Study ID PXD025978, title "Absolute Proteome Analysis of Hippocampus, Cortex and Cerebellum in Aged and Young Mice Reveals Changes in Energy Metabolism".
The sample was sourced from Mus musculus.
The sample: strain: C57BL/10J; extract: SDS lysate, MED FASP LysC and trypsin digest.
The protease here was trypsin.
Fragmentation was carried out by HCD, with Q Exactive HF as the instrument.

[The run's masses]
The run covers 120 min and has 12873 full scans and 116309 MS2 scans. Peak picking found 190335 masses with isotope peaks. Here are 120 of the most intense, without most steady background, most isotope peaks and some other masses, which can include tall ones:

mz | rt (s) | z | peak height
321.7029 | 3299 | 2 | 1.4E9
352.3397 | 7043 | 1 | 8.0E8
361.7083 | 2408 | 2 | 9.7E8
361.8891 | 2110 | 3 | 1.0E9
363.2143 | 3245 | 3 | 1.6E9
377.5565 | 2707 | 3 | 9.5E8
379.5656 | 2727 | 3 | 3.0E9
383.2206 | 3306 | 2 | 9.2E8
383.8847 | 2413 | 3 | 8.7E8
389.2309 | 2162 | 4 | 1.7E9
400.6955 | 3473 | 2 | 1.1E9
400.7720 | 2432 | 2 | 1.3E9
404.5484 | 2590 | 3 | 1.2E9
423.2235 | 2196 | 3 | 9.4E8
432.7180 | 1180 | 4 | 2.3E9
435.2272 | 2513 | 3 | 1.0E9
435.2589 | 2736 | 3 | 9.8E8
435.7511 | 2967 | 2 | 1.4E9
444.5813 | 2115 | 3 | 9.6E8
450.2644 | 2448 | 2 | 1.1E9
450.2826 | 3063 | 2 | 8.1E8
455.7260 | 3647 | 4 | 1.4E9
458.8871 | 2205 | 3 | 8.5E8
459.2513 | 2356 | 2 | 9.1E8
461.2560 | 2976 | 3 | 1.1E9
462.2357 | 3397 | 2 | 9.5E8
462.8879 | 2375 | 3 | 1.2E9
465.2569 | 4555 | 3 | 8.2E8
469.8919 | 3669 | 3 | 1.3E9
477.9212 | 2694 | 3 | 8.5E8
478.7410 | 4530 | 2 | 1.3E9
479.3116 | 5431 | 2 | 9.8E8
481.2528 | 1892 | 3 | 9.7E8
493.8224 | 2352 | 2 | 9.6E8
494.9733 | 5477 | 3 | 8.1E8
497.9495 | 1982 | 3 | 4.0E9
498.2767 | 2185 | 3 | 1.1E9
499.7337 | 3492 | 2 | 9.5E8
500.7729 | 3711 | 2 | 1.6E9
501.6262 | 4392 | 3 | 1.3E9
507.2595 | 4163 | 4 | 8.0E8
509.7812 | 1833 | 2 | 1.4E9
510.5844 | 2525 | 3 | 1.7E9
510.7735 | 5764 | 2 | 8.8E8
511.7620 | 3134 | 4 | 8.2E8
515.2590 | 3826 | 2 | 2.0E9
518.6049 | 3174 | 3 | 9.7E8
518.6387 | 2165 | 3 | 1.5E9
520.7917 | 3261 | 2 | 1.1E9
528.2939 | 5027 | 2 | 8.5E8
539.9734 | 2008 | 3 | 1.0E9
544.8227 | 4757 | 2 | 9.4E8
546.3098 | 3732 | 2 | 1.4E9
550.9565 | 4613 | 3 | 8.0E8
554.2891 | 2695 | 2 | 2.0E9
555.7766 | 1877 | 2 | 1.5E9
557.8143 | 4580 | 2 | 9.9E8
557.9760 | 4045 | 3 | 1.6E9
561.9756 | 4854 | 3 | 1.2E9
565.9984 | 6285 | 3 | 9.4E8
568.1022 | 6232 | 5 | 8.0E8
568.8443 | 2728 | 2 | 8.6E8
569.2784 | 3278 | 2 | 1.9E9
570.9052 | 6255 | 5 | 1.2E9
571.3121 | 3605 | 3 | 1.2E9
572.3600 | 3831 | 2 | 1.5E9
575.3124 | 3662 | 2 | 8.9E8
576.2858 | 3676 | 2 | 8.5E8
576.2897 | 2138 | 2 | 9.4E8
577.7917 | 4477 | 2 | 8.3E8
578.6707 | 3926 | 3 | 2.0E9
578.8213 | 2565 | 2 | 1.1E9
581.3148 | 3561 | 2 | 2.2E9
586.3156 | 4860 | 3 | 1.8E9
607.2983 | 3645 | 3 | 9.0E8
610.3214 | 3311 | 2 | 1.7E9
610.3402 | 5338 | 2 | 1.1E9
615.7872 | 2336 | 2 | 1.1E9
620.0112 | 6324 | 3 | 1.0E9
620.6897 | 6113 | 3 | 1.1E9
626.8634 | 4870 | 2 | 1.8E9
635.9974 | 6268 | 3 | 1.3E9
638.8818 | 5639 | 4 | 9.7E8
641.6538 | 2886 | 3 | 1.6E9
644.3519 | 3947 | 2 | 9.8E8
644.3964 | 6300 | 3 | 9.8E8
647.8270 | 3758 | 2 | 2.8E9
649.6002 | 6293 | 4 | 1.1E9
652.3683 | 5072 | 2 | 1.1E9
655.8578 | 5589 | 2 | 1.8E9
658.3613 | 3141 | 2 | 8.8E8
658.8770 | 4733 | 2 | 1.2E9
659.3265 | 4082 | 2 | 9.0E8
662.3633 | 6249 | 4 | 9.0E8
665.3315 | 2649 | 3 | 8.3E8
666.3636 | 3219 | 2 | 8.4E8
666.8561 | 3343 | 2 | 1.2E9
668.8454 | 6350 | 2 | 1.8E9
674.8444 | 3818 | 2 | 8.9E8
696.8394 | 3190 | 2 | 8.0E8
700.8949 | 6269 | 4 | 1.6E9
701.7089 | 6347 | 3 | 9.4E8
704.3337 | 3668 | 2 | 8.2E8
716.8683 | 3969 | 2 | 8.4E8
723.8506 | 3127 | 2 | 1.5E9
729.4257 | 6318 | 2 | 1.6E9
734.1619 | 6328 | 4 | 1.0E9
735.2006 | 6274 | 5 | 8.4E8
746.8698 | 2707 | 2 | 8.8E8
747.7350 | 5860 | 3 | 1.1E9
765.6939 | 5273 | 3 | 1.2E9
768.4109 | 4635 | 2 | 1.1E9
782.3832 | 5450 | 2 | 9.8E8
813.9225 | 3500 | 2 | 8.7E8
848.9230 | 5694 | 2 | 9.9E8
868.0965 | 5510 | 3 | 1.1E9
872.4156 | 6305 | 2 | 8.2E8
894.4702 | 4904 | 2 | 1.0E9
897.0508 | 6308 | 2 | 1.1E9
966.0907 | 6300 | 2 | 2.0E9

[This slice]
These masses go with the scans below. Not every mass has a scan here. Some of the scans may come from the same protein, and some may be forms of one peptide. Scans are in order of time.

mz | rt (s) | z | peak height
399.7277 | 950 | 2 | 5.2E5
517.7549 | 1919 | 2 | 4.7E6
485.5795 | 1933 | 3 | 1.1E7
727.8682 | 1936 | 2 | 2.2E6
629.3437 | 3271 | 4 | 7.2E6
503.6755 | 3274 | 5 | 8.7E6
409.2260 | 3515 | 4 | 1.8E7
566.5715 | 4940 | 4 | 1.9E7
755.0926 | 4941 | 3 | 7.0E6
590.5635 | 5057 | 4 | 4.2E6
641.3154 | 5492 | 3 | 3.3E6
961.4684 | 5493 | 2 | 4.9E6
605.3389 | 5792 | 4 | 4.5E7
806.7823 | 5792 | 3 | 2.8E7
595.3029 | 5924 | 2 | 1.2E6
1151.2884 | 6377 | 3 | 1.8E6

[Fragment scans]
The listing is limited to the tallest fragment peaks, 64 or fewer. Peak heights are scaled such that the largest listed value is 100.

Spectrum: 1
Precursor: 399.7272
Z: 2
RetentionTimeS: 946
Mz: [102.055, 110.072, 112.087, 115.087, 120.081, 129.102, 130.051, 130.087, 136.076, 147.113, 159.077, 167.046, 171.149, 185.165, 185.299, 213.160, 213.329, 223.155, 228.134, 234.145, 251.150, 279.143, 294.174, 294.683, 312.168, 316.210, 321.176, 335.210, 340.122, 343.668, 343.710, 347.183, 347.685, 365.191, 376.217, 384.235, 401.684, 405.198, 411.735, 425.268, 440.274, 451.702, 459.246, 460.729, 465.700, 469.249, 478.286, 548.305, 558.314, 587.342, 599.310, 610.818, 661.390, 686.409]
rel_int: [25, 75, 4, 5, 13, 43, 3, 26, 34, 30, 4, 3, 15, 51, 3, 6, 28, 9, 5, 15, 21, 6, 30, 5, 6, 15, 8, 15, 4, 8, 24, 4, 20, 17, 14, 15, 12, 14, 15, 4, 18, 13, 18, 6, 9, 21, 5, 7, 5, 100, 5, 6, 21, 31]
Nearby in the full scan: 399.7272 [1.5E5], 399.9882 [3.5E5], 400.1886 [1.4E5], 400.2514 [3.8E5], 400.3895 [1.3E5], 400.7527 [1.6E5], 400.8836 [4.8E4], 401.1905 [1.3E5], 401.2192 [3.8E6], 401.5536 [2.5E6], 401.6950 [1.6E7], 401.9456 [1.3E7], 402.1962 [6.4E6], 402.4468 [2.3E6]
Fragment annotation: {"y(1)": 147.113, "y(2)": 234.145, "y(3)": 321.176, "y(5)": 548.305, "y(6)": 661.390, "b(2)": 251.150, "b(3)": 365.191, "y(1)-H2O": 129.102, "y(1)-NH3": 130.087, "b(3)-H2O": 347.183, "a(2)": 223.155, "imm H": 110.072}
Call: HLNLSSK (almost certain)
Protein: Rho GTPase-activating protein 26 (Arhgap26, Q6ZQ82)

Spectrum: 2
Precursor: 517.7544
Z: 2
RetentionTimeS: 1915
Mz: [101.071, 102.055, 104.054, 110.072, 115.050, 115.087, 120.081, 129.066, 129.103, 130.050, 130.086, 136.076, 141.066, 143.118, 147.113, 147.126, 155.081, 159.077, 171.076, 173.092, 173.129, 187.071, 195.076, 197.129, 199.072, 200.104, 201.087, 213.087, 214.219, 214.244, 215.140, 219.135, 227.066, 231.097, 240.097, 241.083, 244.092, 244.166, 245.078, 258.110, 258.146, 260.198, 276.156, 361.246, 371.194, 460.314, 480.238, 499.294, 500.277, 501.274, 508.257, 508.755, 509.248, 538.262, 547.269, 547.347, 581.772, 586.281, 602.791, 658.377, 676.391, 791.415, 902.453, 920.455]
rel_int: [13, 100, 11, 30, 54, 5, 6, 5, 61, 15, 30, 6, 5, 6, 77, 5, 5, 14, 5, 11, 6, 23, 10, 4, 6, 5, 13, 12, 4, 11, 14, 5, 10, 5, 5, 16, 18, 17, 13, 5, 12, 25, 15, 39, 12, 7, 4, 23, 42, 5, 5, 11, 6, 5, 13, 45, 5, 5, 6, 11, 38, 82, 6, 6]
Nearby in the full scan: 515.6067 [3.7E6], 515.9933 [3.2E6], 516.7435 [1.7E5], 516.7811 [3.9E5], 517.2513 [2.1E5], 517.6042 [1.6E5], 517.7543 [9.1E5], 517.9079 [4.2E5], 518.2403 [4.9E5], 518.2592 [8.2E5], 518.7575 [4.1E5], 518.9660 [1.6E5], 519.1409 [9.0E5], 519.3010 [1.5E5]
Fragment annotation: {"y(1)": 147.113, "y(2)": 260.198, "y(3)": 361.246, "y(4)": 460.314, "y(5)": 547.347, "y(6)": 676.391, "y(7)": 791.415, "y(8)": 920.455, "b(2)": 115.050, "b(3)": 244.092, "y(1)-H2O": 129.103, "y(1)-NH3": 130.086, "y(6)-H2O": 658.377, "y(8)-H2O": 902.453, "y(9)-H2O²⁺": 480.238, "internal-GE-CO": 159.077, "internal-GE": 187.071, "internal-TL-H2O": 197.129, "internal-TL": 215.140, "internal-ED-H2O": 227.066, "internal-ED": 245.078, "imm E": 102.055}
Call: GGEDESVTLK (almost certain)
Protein: Rho GTPase-activating protein 26 (Arhgap26, Q6ZQ82)

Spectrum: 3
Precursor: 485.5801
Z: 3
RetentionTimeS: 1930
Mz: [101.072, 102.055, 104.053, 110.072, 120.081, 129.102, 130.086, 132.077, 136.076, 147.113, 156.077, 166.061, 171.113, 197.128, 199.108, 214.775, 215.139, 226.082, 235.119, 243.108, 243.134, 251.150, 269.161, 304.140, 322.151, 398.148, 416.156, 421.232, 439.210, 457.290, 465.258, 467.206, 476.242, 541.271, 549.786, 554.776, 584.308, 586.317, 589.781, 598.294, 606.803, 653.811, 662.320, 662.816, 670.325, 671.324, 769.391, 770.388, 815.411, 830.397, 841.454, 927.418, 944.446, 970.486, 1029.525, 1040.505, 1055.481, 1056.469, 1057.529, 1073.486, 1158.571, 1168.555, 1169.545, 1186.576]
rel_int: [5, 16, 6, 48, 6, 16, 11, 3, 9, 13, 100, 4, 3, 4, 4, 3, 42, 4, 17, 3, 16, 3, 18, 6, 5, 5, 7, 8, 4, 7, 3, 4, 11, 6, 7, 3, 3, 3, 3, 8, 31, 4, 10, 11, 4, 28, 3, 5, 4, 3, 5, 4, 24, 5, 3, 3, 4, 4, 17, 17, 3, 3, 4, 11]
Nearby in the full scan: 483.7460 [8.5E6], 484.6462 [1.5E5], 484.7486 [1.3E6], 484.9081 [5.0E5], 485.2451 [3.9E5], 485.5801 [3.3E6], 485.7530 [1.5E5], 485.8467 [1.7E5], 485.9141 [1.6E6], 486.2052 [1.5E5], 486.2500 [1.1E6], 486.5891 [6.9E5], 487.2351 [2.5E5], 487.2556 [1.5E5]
Fragment annotation: {"y(1)": 156.077, "y(2)": 269.161, "y(5)": 584.308, "y(7)": 841.454, "y(7)²⁺": 421.232, "y(9)²⁺": 549.786, "y(10)²⁺": 606.803, "y(11)²⁺": 671.324, "b(2)": 243.134, "b(8)": 970.486, "b(9)": 1057.529, "b(10)": 1186.576, "y(2)-H2O": 251.150, "y(9)-NH3²⁺": 541.271, "y(10)-NH3²⁺": 598.294, "y(11)-H2O²⁺": 662.320, "y(11)-NH3²⁺": 662.816, "b(9)-NH3": 1040.505, "b(10)-H2O": 1168.555, "b(10)-NH3": 1169.545, "a(2)": 215.139, "a(10)": 1158.571, "internal-NQ": 243.108, "imm Q": 101.072, "imm E": 102.055, "imm H": 110.072}
Call: LENQETRVSEIH (almost certain)
Protein: Rho GTPase-activating protein 26 (Arhgap26, Q6ZQ82)

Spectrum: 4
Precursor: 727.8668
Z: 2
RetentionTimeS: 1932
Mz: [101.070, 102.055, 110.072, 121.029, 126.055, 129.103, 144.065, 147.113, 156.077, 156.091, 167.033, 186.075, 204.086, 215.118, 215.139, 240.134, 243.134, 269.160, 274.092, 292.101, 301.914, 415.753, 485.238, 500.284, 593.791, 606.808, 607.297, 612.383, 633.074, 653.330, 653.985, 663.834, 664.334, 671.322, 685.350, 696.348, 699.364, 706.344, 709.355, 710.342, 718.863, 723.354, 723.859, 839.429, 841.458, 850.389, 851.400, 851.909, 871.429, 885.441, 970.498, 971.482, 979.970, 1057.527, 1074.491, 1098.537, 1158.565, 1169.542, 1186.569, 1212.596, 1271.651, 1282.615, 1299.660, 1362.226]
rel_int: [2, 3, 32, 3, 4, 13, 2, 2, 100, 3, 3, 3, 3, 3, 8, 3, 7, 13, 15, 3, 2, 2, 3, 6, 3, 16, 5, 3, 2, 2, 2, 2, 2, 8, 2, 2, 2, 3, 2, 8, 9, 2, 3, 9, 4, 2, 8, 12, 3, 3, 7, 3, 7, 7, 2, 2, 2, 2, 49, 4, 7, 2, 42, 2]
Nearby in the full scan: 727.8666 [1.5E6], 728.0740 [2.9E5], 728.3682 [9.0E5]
Same neutral mass as scan 3, in a different charge state and at about the same time. Recurring here: that scan's b(8), b(9), b(10), y(1), y(2), y(7), y(10)²⁺ and y(11)²⁺.
Fragment annotation: {"y(1)": 156.077, "y(2)": 269.160, "y(7)": 841.458, "y(9)": 1098.537, "y(10)": 1212.596, "y(10)²⁺": 606.808, "y(11)²⁺": 671.322, "b(2)": 243.134, "b(4)": 485.238, "b(7)": 871.429, "b(8)": 970.498, "b(9)": 1057.527, "b(10)": 1186.569, "b(10)²⁺": 593.791, "b(11)": 1299.660, "b(10)-NH3": 1169.542, "b(11)-NH3": 1282.615, "a(2)": 215.139, "precursor-H2O²⁺": 718.863, "imm Q": 101.070, "imm E": 102.055, "imm H": 110.072}
Call: LENQETRVSEIH (almost certain)
Protein: Rho GTPase-activating protein 26 (Arhgap26, Q6ZQ82)

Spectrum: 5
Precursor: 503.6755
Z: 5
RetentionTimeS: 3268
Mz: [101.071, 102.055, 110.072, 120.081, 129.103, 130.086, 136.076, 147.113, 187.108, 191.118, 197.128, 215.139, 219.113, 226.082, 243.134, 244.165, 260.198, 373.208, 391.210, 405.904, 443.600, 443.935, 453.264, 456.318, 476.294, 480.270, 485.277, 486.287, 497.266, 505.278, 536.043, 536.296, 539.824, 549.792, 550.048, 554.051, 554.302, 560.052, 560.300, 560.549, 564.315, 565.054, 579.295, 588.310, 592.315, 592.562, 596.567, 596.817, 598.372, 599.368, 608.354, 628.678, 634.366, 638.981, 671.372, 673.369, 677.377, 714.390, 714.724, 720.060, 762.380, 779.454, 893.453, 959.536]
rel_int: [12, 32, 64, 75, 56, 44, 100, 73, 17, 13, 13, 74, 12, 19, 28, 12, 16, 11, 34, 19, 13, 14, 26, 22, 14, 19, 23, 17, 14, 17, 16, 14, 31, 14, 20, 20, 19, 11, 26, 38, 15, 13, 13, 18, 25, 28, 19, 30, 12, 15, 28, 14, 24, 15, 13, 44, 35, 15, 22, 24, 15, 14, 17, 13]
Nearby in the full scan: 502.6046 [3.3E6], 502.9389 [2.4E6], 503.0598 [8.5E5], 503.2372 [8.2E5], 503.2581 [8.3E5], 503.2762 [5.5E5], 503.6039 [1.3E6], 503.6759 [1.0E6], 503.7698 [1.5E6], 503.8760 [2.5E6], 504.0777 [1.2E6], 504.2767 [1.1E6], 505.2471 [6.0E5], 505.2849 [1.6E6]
Fragment annotation: {"y(1)": 147.113, "y(3)": 373.208, "y(3)²⁺": 187.108, "y(4)": 486.287, "y(6)": 779.454, "y(9)²⁺": 539.824, "y(10)²⁺": 608.354, "y(10)³⁺": 405.904, "y(11)³⁺": 443.600, "y(16)³⁺": 634.366, "y(17)³⁺": 677.377, "y(18)³⁺": 720.060, "b(2)": 243.134, "b(13)²⁺": 762.380, "b(15)³⁺": 579.295, "b(18)³⁺": 714.724, "y(1)-H2O": 129.103, "y(1)-NH3": 130.086, "a(2)": 215.139, "imm Q": 101.071, "imm E": 102.055, "imm H": 110.072, "y(11)³⁺ M+1": 443.935}
Call: LENQETRVSEIHSLVHRLPEK (almost certain)
Protein: Rho GTPase-activating protein 26 (Arhgap26, Q6ZQ82)

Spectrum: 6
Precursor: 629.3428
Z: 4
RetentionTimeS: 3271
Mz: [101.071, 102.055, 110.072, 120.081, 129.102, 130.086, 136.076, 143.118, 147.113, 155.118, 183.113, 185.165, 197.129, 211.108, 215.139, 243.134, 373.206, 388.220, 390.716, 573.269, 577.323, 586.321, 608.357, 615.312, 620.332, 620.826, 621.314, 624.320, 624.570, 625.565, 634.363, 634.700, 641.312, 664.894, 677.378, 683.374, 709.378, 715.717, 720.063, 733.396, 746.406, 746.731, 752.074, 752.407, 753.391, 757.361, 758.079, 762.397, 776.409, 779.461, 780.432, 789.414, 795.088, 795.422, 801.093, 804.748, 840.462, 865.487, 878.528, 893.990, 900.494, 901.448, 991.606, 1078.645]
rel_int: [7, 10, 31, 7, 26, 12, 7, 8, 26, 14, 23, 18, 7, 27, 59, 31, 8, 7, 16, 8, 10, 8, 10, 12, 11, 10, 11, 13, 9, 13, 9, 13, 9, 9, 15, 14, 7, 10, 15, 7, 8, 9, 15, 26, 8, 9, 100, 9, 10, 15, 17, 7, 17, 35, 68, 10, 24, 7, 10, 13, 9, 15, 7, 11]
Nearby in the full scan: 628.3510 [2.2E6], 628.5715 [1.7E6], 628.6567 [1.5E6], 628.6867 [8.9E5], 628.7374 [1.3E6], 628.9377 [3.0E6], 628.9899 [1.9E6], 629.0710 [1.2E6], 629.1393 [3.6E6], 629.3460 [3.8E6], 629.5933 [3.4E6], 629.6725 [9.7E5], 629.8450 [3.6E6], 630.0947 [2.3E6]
The same neutral mass as scan 5, at another charge and at about the same time. The peaks in common include scan 5's b(2), y(1), y(3), y(6), y(10)²⁺, y(16)³⁺, y(17)³⁺ and y(18)³⁺.
Fragment annotation: {"y(1)": 147.113, "y(3)": 373.206, "y(6)": 779.461, "y(7)": 878.528, "y(8)": 991.606, "y(9)": 1078.645, "y(10)²⁺": 608.357, "y(11)²⁺": 664.894, "y(16)³⁺": 634.363, "y(17)³⁺": 677.378, "y(18)³⁺": 720.063, "y(19)³⁺": 758.079, "y(20)³⁺": 801.093, "b(2)": 243.134, "y(1)-H2O": 129.102, "y(1)-NH3": 130.086, "a(2)": 215.139, "imm Q": 101.071, "imm E": 102.055, "imm H": 110.072, "y(16)³⁺ M+1": 634.700}
Call: LENQETRVSEIHSLVHRLPEK (almost certain)
Protein: Rho GTPase-activating protein 26 (Arhgap26, Q6ZQ82)

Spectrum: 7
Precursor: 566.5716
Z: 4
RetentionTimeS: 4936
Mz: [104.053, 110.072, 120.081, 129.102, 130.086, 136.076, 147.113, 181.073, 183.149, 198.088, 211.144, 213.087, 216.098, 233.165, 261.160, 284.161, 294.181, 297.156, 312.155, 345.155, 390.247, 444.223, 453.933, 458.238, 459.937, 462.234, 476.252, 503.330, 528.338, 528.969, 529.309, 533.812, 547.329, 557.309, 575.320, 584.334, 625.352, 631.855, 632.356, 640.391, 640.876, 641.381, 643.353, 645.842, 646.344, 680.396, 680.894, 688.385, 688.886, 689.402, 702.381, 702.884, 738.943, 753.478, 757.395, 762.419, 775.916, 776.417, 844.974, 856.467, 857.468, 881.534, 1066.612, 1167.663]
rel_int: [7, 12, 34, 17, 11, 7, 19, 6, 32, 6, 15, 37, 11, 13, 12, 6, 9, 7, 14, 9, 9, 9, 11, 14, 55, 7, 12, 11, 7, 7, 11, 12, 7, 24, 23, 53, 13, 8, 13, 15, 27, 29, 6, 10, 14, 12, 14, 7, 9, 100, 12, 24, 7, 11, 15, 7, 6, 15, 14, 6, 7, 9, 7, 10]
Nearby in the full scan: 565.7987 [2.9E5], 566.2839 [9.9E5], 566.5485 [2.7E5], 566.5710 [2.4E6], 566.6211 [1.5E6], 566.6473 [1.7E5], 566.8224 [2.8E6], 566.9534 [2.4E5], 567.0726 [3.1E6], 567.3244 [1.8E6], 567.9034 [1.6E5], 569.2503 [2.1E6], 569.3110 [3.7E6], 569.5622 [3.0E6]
Fragment annotation: {"y(1)": 147.113, "y(3)": 390.247, "y(4)": 503.330, "y(5)": 640.391, "y(6)": 753.478, "y(7)": 881.534, "y(9)": 1066.612, "y(9)²⁺": 533.812, "y(10)": 1167.663, "y(10)²⁺": 584.334, "y(11)²⁺": 640.876, "y(12)²⁺": 689.402, "y(12)³⁺": 459.937, "y(13)²⁺": 738.943, "y(15)²⁺": 844.974, "b(2)": 261.160, "b(4)": 476.252, "b(5)": 575.320, "y(1)-H2O": 129.102, "y(1)-NH3": 130.086, "y(12)-H2O²⁺": 680.396, "y(12)-NH3²⁺": 680.894, "b(4)-H2O": 458.238, "b(5)-H2O": 557.309, "a(2)": 233.165, "a(5)": 547.329, "internal-PL-CO": 183.149, "internal-NT-H2O": 198.088, "internal-PL": 211.144, "internal-PD": 213.087, "internal-NT": 216.098, "internal-VPD": 312.155, "internal-FNTV": 462.234, "imm H": 110.072, "imm F": 120.081, "y(11)²⁺ M+1": 641.381}
Call: IFNTVPDVPLTNAQLHLSRK (almost certain)
Protein: Rho GTPase-activating protein 26 (Arhgap26, Q6ZQ82)

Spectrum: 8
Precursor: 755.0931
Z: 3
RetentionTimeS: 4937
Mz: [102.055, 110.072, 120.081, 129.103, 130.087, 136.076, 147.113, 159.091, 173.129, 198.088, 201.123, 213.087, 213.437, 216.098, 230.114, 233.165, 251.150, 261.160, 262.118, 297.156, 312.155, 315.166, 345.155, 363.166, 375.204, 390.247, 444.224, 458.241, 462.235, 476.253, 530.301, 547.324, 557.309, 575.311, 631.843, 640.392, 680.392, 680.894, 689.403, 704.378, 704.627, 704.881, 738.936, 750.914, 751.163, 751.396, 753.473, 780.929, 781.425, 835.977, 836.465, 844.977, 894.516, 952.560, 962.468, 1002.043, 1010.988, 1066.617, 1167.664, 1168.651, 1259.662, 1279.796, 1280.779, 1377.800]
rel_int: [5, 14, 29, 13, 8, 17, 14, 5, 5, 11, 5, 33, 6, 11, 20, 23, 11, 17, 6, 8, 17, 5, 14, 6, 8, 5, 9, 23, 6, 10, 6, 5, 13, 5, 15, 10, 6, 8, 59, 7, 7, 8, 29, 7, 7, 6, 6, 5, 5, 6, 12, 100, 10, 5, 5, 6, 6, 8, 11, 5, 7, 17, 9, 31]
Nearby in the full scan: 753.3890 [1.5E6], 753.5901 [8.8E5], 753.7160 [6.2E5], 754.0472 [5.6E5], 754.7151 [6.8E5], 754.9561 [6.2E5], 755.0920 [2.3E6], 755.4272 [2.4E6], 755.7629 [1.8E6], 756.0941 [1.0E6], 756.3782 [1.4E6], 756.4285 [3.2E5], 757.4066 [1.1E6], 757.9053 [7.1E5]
The same neutral mass as scan 7, in a different charge state and at about the same time. The peaks in common include scan 7's y(3), y(5), y(6), y(9), y(10), y(12)²⁺, y(13)²⁺ and y(15)²⁺.
Fragment annotation: {"y(1)": 147.113, "y(3)": 390.247, "y(5)": 640.392, "y(6)": 753.473, "y(8)": 952.560, "y(9)": 1066.617, "y(10)": 1167.664, "y(12)": 1377.800, "y(12)²⁺": 689.403, "y(13)²⁺": 738.936, "y(15)²⁺": 844.977, "y(16)²⁺": 894.516, "b(2)": 261.160, "b(3)": 375.204, "b(4)": 476.253, "y(1)-H2O": 129.103, "y(1)-NH3": 130.087, "y(12)-H2O²⁺": 680.392, "y(12)-NH3²⁺": 680.894, "y(15)-H2O²⁺": 835.977, "y(15)-NH3²⁺": 836.465, "b(4)-H2O": 458.241, "b(5)-H2O": 557.309, "a(2)": 233.165, "internal-TV-CO": 173.129, "internal-NT-H2O": 198.088, "internal-TV": 201.123, "internal-PD": 213.087, "internal-NT": 216.098, "internal-LH": 251.150, "internal-FN": 262.118, "internal-NTV-H2O": 297.156, "internal-VPD": 312.155, "internal-NTV": 315.166, "internal-FNT-H2O": 345.155, "internal-FNT": 363.166, "internal-FNTV": 462.235, "imm H": 110.072, "imm F": 120.081}
Call: IFNTVPDVPLTNAQLHLSRK (almost certain)
Protein: Rho GTPase-activating protein 26 (Arhgap26, Q6ZQ82)

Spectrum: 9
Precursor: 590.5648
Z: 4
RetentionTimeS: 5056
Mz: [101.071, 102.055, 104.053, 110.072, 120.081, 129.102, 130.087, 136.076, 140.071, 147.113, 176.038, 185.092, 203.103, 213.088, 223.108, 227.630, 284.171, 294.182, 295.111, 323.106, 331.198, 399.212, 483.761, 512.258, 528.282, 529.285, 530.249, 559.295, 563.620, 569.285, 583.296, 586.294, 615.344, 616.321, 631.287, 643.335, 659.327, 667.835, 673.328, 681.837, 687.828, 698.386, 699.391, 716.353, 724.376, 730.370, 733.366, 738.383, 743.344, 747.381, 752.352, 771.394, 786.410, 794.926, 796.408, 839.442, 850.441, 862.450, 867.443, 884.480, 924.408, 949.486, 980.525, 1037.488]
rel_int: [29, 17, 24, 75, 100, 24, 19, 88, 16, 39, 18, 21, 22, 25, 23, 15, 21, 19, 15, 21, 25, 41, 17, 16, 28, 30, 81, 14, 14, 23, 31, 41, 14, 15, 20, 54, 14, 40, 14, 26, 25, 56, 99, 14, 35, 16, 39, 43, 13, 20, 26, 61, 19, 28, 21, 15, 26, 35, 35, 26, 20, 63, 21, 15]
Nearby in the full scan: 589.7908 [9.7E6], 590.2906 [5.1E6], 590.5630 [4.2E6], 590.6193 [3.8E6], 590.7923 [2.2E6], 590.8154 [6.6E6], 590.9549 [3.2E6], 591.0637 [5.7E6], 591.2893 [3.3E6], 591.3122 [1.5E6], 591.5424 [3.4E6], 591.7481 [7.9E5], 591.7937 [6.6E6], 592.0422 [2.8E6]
Fragment annotation: {"y(1)": 147.113, "y(2)": 284.171, "y(4)": 512.258, "y(5)": 583.296, "y(7)": 796.408, "y(8)": 867.443, "y(9)": 980.525, "y(10)²⁺": 559.295, "y(11)²⁺": 616.321, "y(12)²⁺": 681.837, "y(13)²⁺": 738.383, "y(14)²⁺": 794.926, "b(3)": 399.212, "b(4)": 530.249, "b(5)": 643.335, "b(6)": 771.394, "b(7)": 884.480, "b(14)²⁺": 839.442, "y(1)-H2O": 129.102, "y(1)-NH3": 130.087, "y(12)-NH3²⁺": 673.328, "y(14)-NH3²⁺": 786.410, "y(15)-NH3²⁺": 850.441, "a(5)": 615.344, "imm Q": 101.071, "imm M": 104.053, "imm H": 110.072}
Call: NRQMLQLLMNHLANVANNHK (almost certain)
Protein: Rho GTPase-activating protein 26 (Arhgap26, Q6ZQ82)

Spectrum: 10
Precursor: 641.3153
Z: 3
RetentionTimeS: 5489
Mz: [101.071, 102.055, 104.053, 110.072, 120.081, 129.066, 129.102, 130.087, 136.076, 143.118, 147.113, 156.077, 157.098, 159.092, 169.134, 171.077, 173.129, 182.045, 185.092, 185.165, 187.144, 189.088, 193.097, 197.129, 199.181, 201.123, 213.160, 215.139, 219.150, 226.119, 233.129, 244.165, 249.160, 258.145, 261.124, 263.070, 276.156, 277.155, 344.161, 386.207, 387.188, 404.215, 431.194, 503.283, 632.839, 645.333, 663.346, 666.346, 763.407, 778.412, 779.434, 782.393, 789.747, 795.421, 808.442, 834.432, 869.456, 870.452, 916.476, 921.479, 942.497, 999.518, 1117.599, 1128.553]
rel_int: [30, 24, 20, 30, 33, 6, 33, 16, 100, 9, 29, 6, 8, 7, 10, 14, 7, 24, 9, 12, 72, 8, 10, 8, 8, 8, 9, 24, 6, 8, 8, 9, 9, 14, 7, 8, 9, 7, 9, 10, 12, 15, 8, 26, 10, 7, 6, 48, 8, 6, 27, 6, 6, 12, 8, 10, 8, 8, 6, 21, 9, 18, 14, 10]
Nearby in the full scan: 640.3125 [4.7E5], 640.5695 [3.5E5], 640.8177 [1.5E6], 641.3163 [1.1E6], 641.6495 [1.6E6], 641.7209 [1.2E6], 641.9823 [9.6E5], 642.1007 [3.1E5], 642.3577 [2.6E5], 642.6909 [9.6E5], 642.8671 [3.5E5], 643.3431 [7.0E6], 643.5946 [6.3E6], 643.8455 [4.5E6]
Fragment annotation: {"y(1)": 147.113, "y(2)": 276.156, "y(3)": 404.215, "y(4)": 503.283, "y(5)": 666.346, "y(6)": 779.434, "y(7)": 942.497, "y(8)": 999.518, "y(9)": 1128.553, "b(2)": 215.139, "y(1)-H2O": 129.102, "y(1)-NH3": 130.087, "y(2)-H2O": 258.145, "y(3)-H2O": 386.207, "y(3)-NH3": 387.188, "b(2)-H2O": 197.129, "a(2)": 187.144, "internal-SP-CO": 157.098, "internal-IS-CO": 173.129, "internal-SP": 185.092, "internal-IS": 201.123, "internal-PY-CO": 233.129, "internal-YL-CO": 249.160, "internal-PY": 261.124, "internal-YL": 277.155, "imm Q": 101.071, "imm E": 102.055, "imm M": 104.053, "imm Y": 136.076}
Call: TISPYTMEGYLYVQEK (almost certain)
Protein: Rho GTPase-activating protein 26 (Arhgap26, Q6ZQ82)

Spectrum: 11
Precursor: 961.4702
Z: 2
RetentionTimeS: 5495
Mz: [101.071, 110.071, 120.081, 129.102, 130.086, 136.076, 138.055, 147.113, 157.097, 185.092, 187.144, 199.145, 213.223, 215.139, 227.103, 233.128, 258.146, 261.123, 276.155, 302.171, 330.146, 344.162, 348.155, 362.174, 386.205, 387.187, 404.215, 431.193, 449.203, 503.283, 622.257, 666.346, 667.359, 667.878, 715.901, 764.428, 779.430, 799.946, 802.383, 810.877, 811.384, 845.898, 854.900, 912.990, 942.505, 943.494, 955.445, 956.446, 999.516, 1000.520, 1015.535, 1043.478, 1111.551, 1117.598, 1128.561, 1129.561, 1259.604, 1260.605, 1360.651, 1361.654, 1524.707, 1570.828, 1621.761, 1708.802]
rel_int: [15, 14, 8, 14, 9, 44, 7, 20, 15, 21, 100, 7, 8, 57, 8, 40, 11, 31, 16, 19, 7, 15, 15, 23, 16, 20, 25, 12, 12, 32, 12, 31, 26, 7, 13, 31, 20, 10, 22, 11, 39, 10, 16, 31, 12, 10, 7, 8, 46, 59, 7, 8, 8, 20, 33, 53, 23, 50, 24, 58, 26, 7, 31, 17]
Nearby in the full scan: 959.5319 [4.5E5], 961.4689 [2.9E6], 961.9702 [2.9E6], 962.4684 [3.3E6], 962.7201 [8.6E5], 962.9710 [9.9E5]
The same neutral mass as scan 10, in a different charge state and at about the same time. The peaks in common include that scan's y(1), y(2), y(3), y(4), y(5), y(6), y(8) and y(9).
Fragment annotation: {"y(1)": 147.113, "y(2)": 276.155, "y(3)": 404.215, "y(4)": 503.283, "y(5)": 666.346, "y(6)": 779.430, "y(8)": 999.516, "y(9)": 1128.561, "y(10)": 1259.604, "y(11)": 1360.651, "b(2)": 215.139, "b(3)": 302.171, "y(1)-H2O": 129.102, "y(1)-NH3": 130.086, "y(2)-H2O": 258.146, "y(3)-H2O": 386.205, "y(3)-NH3": 387.187, "a(2)": 187.144, "internal-SP-CO": 157.097, "internal-SP": 185.092, "internal-PY-CO": 233.128, "internal-PY": 261.123, "internal-SPY-H2O": 330.146, "internal-PYT-H2O": 344.162, "internal-SPY": 348.155, "internal-PYT": 362.174, "internal-SPYT": 449.203, "internal-PYTME": 622.257, "imm Q": 101.071, "imm Y": 136.076}
Call: TISPYTMEGYLYVQEK (almost certain)
Protein: Rho GTPase-activating protein 26 (Arhgap26, Q6ZQ82)

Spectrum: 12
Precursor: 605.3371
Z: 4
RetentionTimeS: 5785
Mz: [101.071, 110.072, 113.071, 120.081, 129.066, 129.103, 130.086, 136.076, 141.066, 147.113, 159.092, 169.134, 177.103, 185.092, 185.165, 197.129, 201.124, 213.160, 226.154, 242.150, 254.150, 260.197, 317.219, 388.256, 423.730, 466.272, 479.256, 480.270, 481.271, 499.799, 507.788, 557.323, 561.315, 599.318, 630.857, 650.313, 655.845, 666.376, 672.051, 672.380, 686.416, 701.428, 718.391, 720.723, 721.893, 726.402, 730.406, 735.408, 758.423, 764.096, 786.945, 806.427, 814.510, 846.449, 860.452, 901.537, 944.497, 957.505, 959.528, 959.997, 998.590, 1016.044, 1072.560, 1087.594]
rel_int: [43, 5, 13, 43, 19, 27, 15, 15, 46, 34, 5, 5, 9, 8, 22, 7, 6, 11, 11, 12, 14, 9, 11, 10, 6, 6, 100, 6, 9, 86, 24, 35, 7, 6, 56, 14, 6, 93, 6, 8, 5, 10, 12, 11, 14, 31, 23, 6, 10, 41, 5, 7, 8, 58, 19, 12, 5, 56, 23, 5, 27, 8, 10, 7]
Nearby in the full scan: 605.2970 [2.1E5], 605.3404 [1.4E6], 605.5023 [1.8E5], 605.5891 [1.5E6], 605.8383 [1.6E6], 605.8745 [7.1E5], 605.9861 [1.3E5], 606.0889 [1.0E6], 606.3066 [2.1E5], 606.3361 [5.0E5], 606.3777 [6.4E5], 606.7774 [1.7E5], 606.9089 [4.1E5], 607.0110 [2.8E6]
Fragment annotation: {"y(1)": 147.113, "y(2)": 260.197, "y(3)": 317.219, "y(4)": 388.256, "y(8)": 686.416, "y(11)²⁺": 507.788, "y(12)²⁺": 557.323, "y(13)²⁺": 630.857, "y(14)²⁺": 666.376, "y(15)²⁺": 730.406, "y(16)²⁺": 786.945, "y(20)³⁺": 672.051, "y(21)³⁺": 726.402, "y(22)³⁺": 764.096, "b(2)": 129.066, "b(3)": 242.150, "b(5)": 561.315, "b(8)": 846.449, "b(8)²⁺": 423.730, "b(9)": 959.528, "b(9)²⁺": 480.270, "b(10)": 1087.594, "b(20)²⁺": 1016.044, "y(1)-H2O": 129.103, "y(1)-NH3": 130.086, "y(15)-NH3²⁺": 721.893, "a(2)": 101.071, "imm F": 120.081, "imm Y": 136.076, "y(20)³⁺ M+1": 672.380}
Call: GALYRIGDLQAFVGRDAGGIAGLK (almost certain)
Protein: Amino acid transporter heavy chain SLC3A2 (Slc3a2, P10852)

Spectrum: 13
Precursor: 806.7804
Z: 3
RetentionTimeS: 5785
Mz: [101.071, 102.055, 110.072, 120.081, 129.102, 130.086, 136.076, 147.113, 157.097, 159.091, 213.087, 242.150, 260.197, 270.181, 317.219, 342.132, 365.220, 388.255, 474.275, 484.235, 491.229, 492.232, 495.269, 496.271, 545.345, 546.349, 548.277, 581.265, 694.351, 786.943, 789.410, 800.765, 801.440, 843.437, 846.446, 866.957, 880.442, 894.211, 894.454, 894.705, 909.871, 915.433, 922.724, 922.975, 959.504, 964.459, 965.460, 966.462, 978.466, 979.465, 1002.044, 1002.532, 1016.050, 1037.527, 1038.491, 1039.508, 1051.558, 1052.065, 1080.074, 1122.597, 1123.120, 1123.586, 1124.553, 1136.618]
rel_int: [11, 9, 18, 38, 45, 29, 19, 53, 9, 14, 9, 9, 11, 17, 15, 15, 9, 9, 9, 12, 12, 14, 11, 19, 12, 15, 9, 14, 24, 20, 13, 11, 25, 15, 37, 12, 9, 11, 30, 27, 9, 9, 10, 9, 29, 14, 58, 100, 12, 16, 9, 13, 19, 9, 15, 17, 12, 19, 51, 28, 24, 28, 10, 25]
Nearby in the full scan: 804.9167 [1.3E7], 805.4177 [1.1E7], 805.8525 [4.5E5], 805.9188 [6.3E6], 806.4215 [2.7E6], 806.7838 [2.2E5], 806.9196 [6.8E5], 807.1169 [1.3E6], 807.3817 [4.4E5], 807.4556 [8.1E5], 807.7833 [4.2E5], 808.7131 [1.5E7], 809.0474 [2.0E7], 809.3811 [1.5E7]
The same neutral mass as scan 12, at another charge and at about the same time. Recurring here: scan 12's b(3), b(8), b(20)²⁺, y(1), y(2), y(3), y(4) and y(16)²⁺.
Fragment annotation: {"y(1)": 147.113, "y(2)": 260.197, "y(3)": 317.219, "y(4)": 388.255, "y(9)": 801.440, "y(16)²⁺": 786.943, "b(3)": 242.150, "b(8)": 846.446, "b(16)²⁺": 866.957, "b(19)²⁺": 959.504, "b(20)²⁺": 1016.050, "b(21)²⁺": 1051.558, "b(22)²⁺": 1080.074, "b(23)²⁺": 1136.618, "y(1)-H2O": 129.102, "y(1)-NH3": 130.086, "a(2)": 101.071, "precursor-H2O³⁺": 800.765, "imm F": 120.081, "imm Y": 136.076, "b(21)²⁺ M+1": 1052.065}
Call: GALYRIGDLQAFVGRDAGGIAGLK (highly likely)
Protein: Amino acid transporter heavy chain SLC3A2 (Slc3a2, P10852)

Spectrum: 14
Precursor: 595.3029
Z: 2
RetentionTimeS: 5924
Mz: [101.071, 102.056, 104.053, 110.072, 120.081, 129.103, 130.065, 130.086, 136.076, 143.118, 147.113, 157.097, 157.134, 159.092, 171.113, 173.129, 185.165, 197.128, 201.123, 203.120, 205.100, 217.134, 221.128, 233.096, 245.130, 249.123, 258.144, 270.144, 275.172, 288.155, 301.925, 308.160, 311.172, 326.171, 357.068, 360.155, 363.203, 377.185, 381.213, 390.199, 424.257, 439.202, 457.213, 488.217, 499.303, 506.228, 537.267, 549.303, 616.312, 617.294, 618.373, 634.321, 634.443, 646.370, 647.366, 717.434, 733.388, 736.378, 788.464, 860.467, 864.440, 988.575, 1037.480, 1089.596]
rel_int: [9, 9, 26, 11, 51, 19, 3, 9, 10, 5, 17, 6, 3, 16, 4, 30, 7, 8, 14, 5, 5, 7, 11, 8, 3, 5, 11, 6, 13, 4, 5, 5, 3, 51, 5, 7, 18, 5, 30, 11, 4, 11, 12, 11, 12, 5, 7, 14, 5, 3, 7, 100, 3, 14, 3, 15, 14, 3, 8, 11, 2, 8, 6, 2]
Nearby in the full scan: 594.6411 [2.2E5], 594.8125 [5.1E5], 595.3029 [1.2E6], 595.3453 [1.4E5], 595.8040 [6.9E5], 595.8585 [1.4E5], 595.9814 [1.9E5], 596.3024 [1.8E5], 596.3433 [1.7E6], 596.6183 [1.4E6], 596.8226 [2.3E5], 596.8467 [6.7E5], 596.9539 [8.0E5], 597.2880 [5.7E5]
Fragment annotation: {"y(1)": 147.113, "y(2)": 275.172, "y(3)": 390.199, "y(4)": 537.267, "y(5)": 634.321, "y(6)": 733.388, "b(3)": 326.171, "b(4)": 457.213, "y(1)-H2O": 129.103, "y(1)-NH3": 130.086, "y(2)-NH3": 258.144, "y(5)-H2O": 616.312, "y(5)-NH3": 617.294, "b(3)-H2O": 308.160, "b(4)-H2O": 439.202, "a(2)": 197.128, "internal-TM-CO": 205.100, "internal-PF-CO": 217.134, "internal-TM": 233.096, "internal-PF": 245.130, "internal-PFD": 360.155, "internal-PFDQ": 488.217, "imm Q": 101.071, "imm M": 104.053, "imm F": 120.081}
Call: [Gln->pyro-Glu]-QITMVPFDQK (almost certain)
Protein: Rho GTPase-activating protein 26 (Arhgap26, Q6ZQ82)

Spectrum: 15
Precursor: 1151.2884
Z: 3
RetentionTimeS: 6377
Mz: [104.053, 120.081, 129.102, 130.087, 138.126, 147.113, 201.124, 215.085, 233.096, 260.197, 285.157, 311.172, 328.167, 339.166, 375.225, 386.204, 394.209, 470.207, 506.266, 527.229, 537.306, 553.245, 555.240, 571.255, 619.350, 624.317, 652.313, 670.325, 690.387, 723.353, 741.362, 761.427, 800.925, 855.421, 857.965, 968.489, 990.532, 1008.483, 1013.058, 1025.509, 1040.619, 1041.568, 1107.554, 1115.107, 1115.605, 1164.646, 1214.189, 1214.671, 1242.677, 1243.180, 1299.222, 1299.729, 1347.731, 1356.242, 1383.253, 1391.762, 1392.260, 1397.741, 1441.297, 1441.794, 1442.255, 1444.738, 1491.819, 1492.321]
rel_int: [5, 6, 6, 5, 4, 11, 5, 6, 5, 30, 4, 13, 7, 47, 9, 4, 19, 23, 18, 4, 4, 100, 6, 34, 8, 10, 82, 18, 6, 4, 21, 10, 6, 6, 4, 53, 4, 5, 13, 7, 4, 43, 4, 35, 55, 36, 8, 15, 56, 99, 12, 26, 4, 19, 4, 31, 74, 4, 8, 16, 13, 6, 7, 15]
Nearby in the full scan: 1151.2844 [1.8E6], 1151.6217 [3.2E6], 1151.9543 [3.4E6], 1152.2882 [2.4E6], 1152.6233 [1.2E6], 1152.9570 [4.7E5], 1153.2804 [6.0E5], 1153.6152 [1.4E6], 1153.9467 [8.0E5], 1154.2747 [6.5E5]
Fragment annotation: {"y(1)": 147.113, "y(2)": 260.197, "y(3)": 375.225, "y(4)": 506.266, "y(5)": 619.350, "y(6)": 690.387, "y(7)": 761.427, "y(13)": 1444.738, "y(14)²⁺": 800.925, "y(18)²⁺": 1013.058, "y(19)²⁺": 1041.568, "y(20)²⁺": 1115.107, "y(21)²⁺": 1164.646, "y(23)²⁺": 1242.677, "y(24)²⁺": 1299.222, "y(25)²⁺": 1356.242, "y(26)²⁺": 1391.762, "y(27)²⁺": 1441.297, "y(28)²⁺": 1491.819, "b(3)": 339.166, "b(4)": 470.207, "b(5)": 571.255, "b(6)": 670.325, "b(7)": 741.362, "b(9)": 968.489, "b(10)": 1025.509, "y(1)-H2O": 129.102, "y(1)-NH3": 130.087, "y(25)-NH3²⁺": 1347.731, "y(26)-NH3²⁺": 1383.253, "b(5)-H2O": 553.245, "b(6)-H2O": 652.313, "b(7)-H2O": 723.353, "b(10)-NH3": 1008.483, "b(11)-NH3": 1107.554, "a(3)": 311.172, "internal-TV": 201.124, "internal-MT-H2O": 215.085, "internal-MT": 233.096, "internal-VAN": 285.157, "internal-TVAN": 386.204, "imm M": 104.053, "imm F": 120.081, "y(20)²⁺ M+1": 1115.605, "y(23)²⁺ M+1": 1243.180, "y(24)²⁺ M+1": 1299.729, "y(26)²⁺ M+1": 1392.260, "y(27)²⁺ M+1": 1441.794, "y(28)²⁺ M+1": 1492.321}
Call: [Gln->pyro-Glu]-QNLMTVANLGVVFGPTLLRPQEETVAAIMDIK (almost certain)
Protein: Rho GTPase-activating protein 26 (Arhgap26, Q6ZQ82)

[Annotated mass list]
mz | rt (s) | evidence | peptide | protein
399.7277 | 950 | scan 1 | HLNLSSK | Arhgap26
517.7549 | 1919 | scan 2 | GGEDESVTLK | Arhgap26
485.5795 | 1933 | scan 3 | LENQETRVSEIH | Arhgap26
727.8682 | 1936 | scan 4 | LENQETRVSEIH | Arhgap26
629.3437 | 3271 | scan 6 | LENQETRVSEIHSLVHRLPEK | Arhgap26
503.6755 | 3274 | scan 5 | LENQETRVSEIHSLVHRLPEK | Arhgap26
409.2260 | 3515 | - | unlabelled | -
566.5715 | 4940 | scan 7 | IFNTVPDVPLTNAQLHLSRK | Arhgap26
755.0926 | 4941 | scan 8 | IFNTVPDVPLTNAQLHLSRK | Arhgap26
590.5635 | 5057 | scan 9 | NRQMLQLLMNHLANVANNHK | Arhgap26
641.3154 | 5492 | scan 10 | TISPYTMEGYLYVQEK | Arhgap26
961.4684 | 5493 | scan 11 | TISPYTMEGYLYVQEK | Arhgap26
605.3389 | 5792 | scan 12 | GALYRIGDLQAFVGRDAGGIAGLK | Slc3a2
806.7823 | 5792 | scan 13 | GALYRIGDLQAFVGRDAGGIAGLK | Slc3a2
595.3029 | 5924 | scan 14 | [Gln->pyro-Glu]-QITMVPFDQK | Arhgap26
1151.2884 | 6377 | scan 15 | [Gln->pyro-Glu]-QNLMTVANLGVVFGPTLLRPQEETVAAIMDIK | Arhgap26

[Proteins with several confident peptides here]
- Scans 1, 2, 3, 4, 5, 6, 7, 8, 9, 10, 11, 14 and 15: 9 peptides of Rho GTPase-activating protein 26 (Arhgap26, Q6ZQ82). These scans cover residues 148-154, 262-277, 297-306, 311-320, 479-551 and 567-586 of its 814 residues.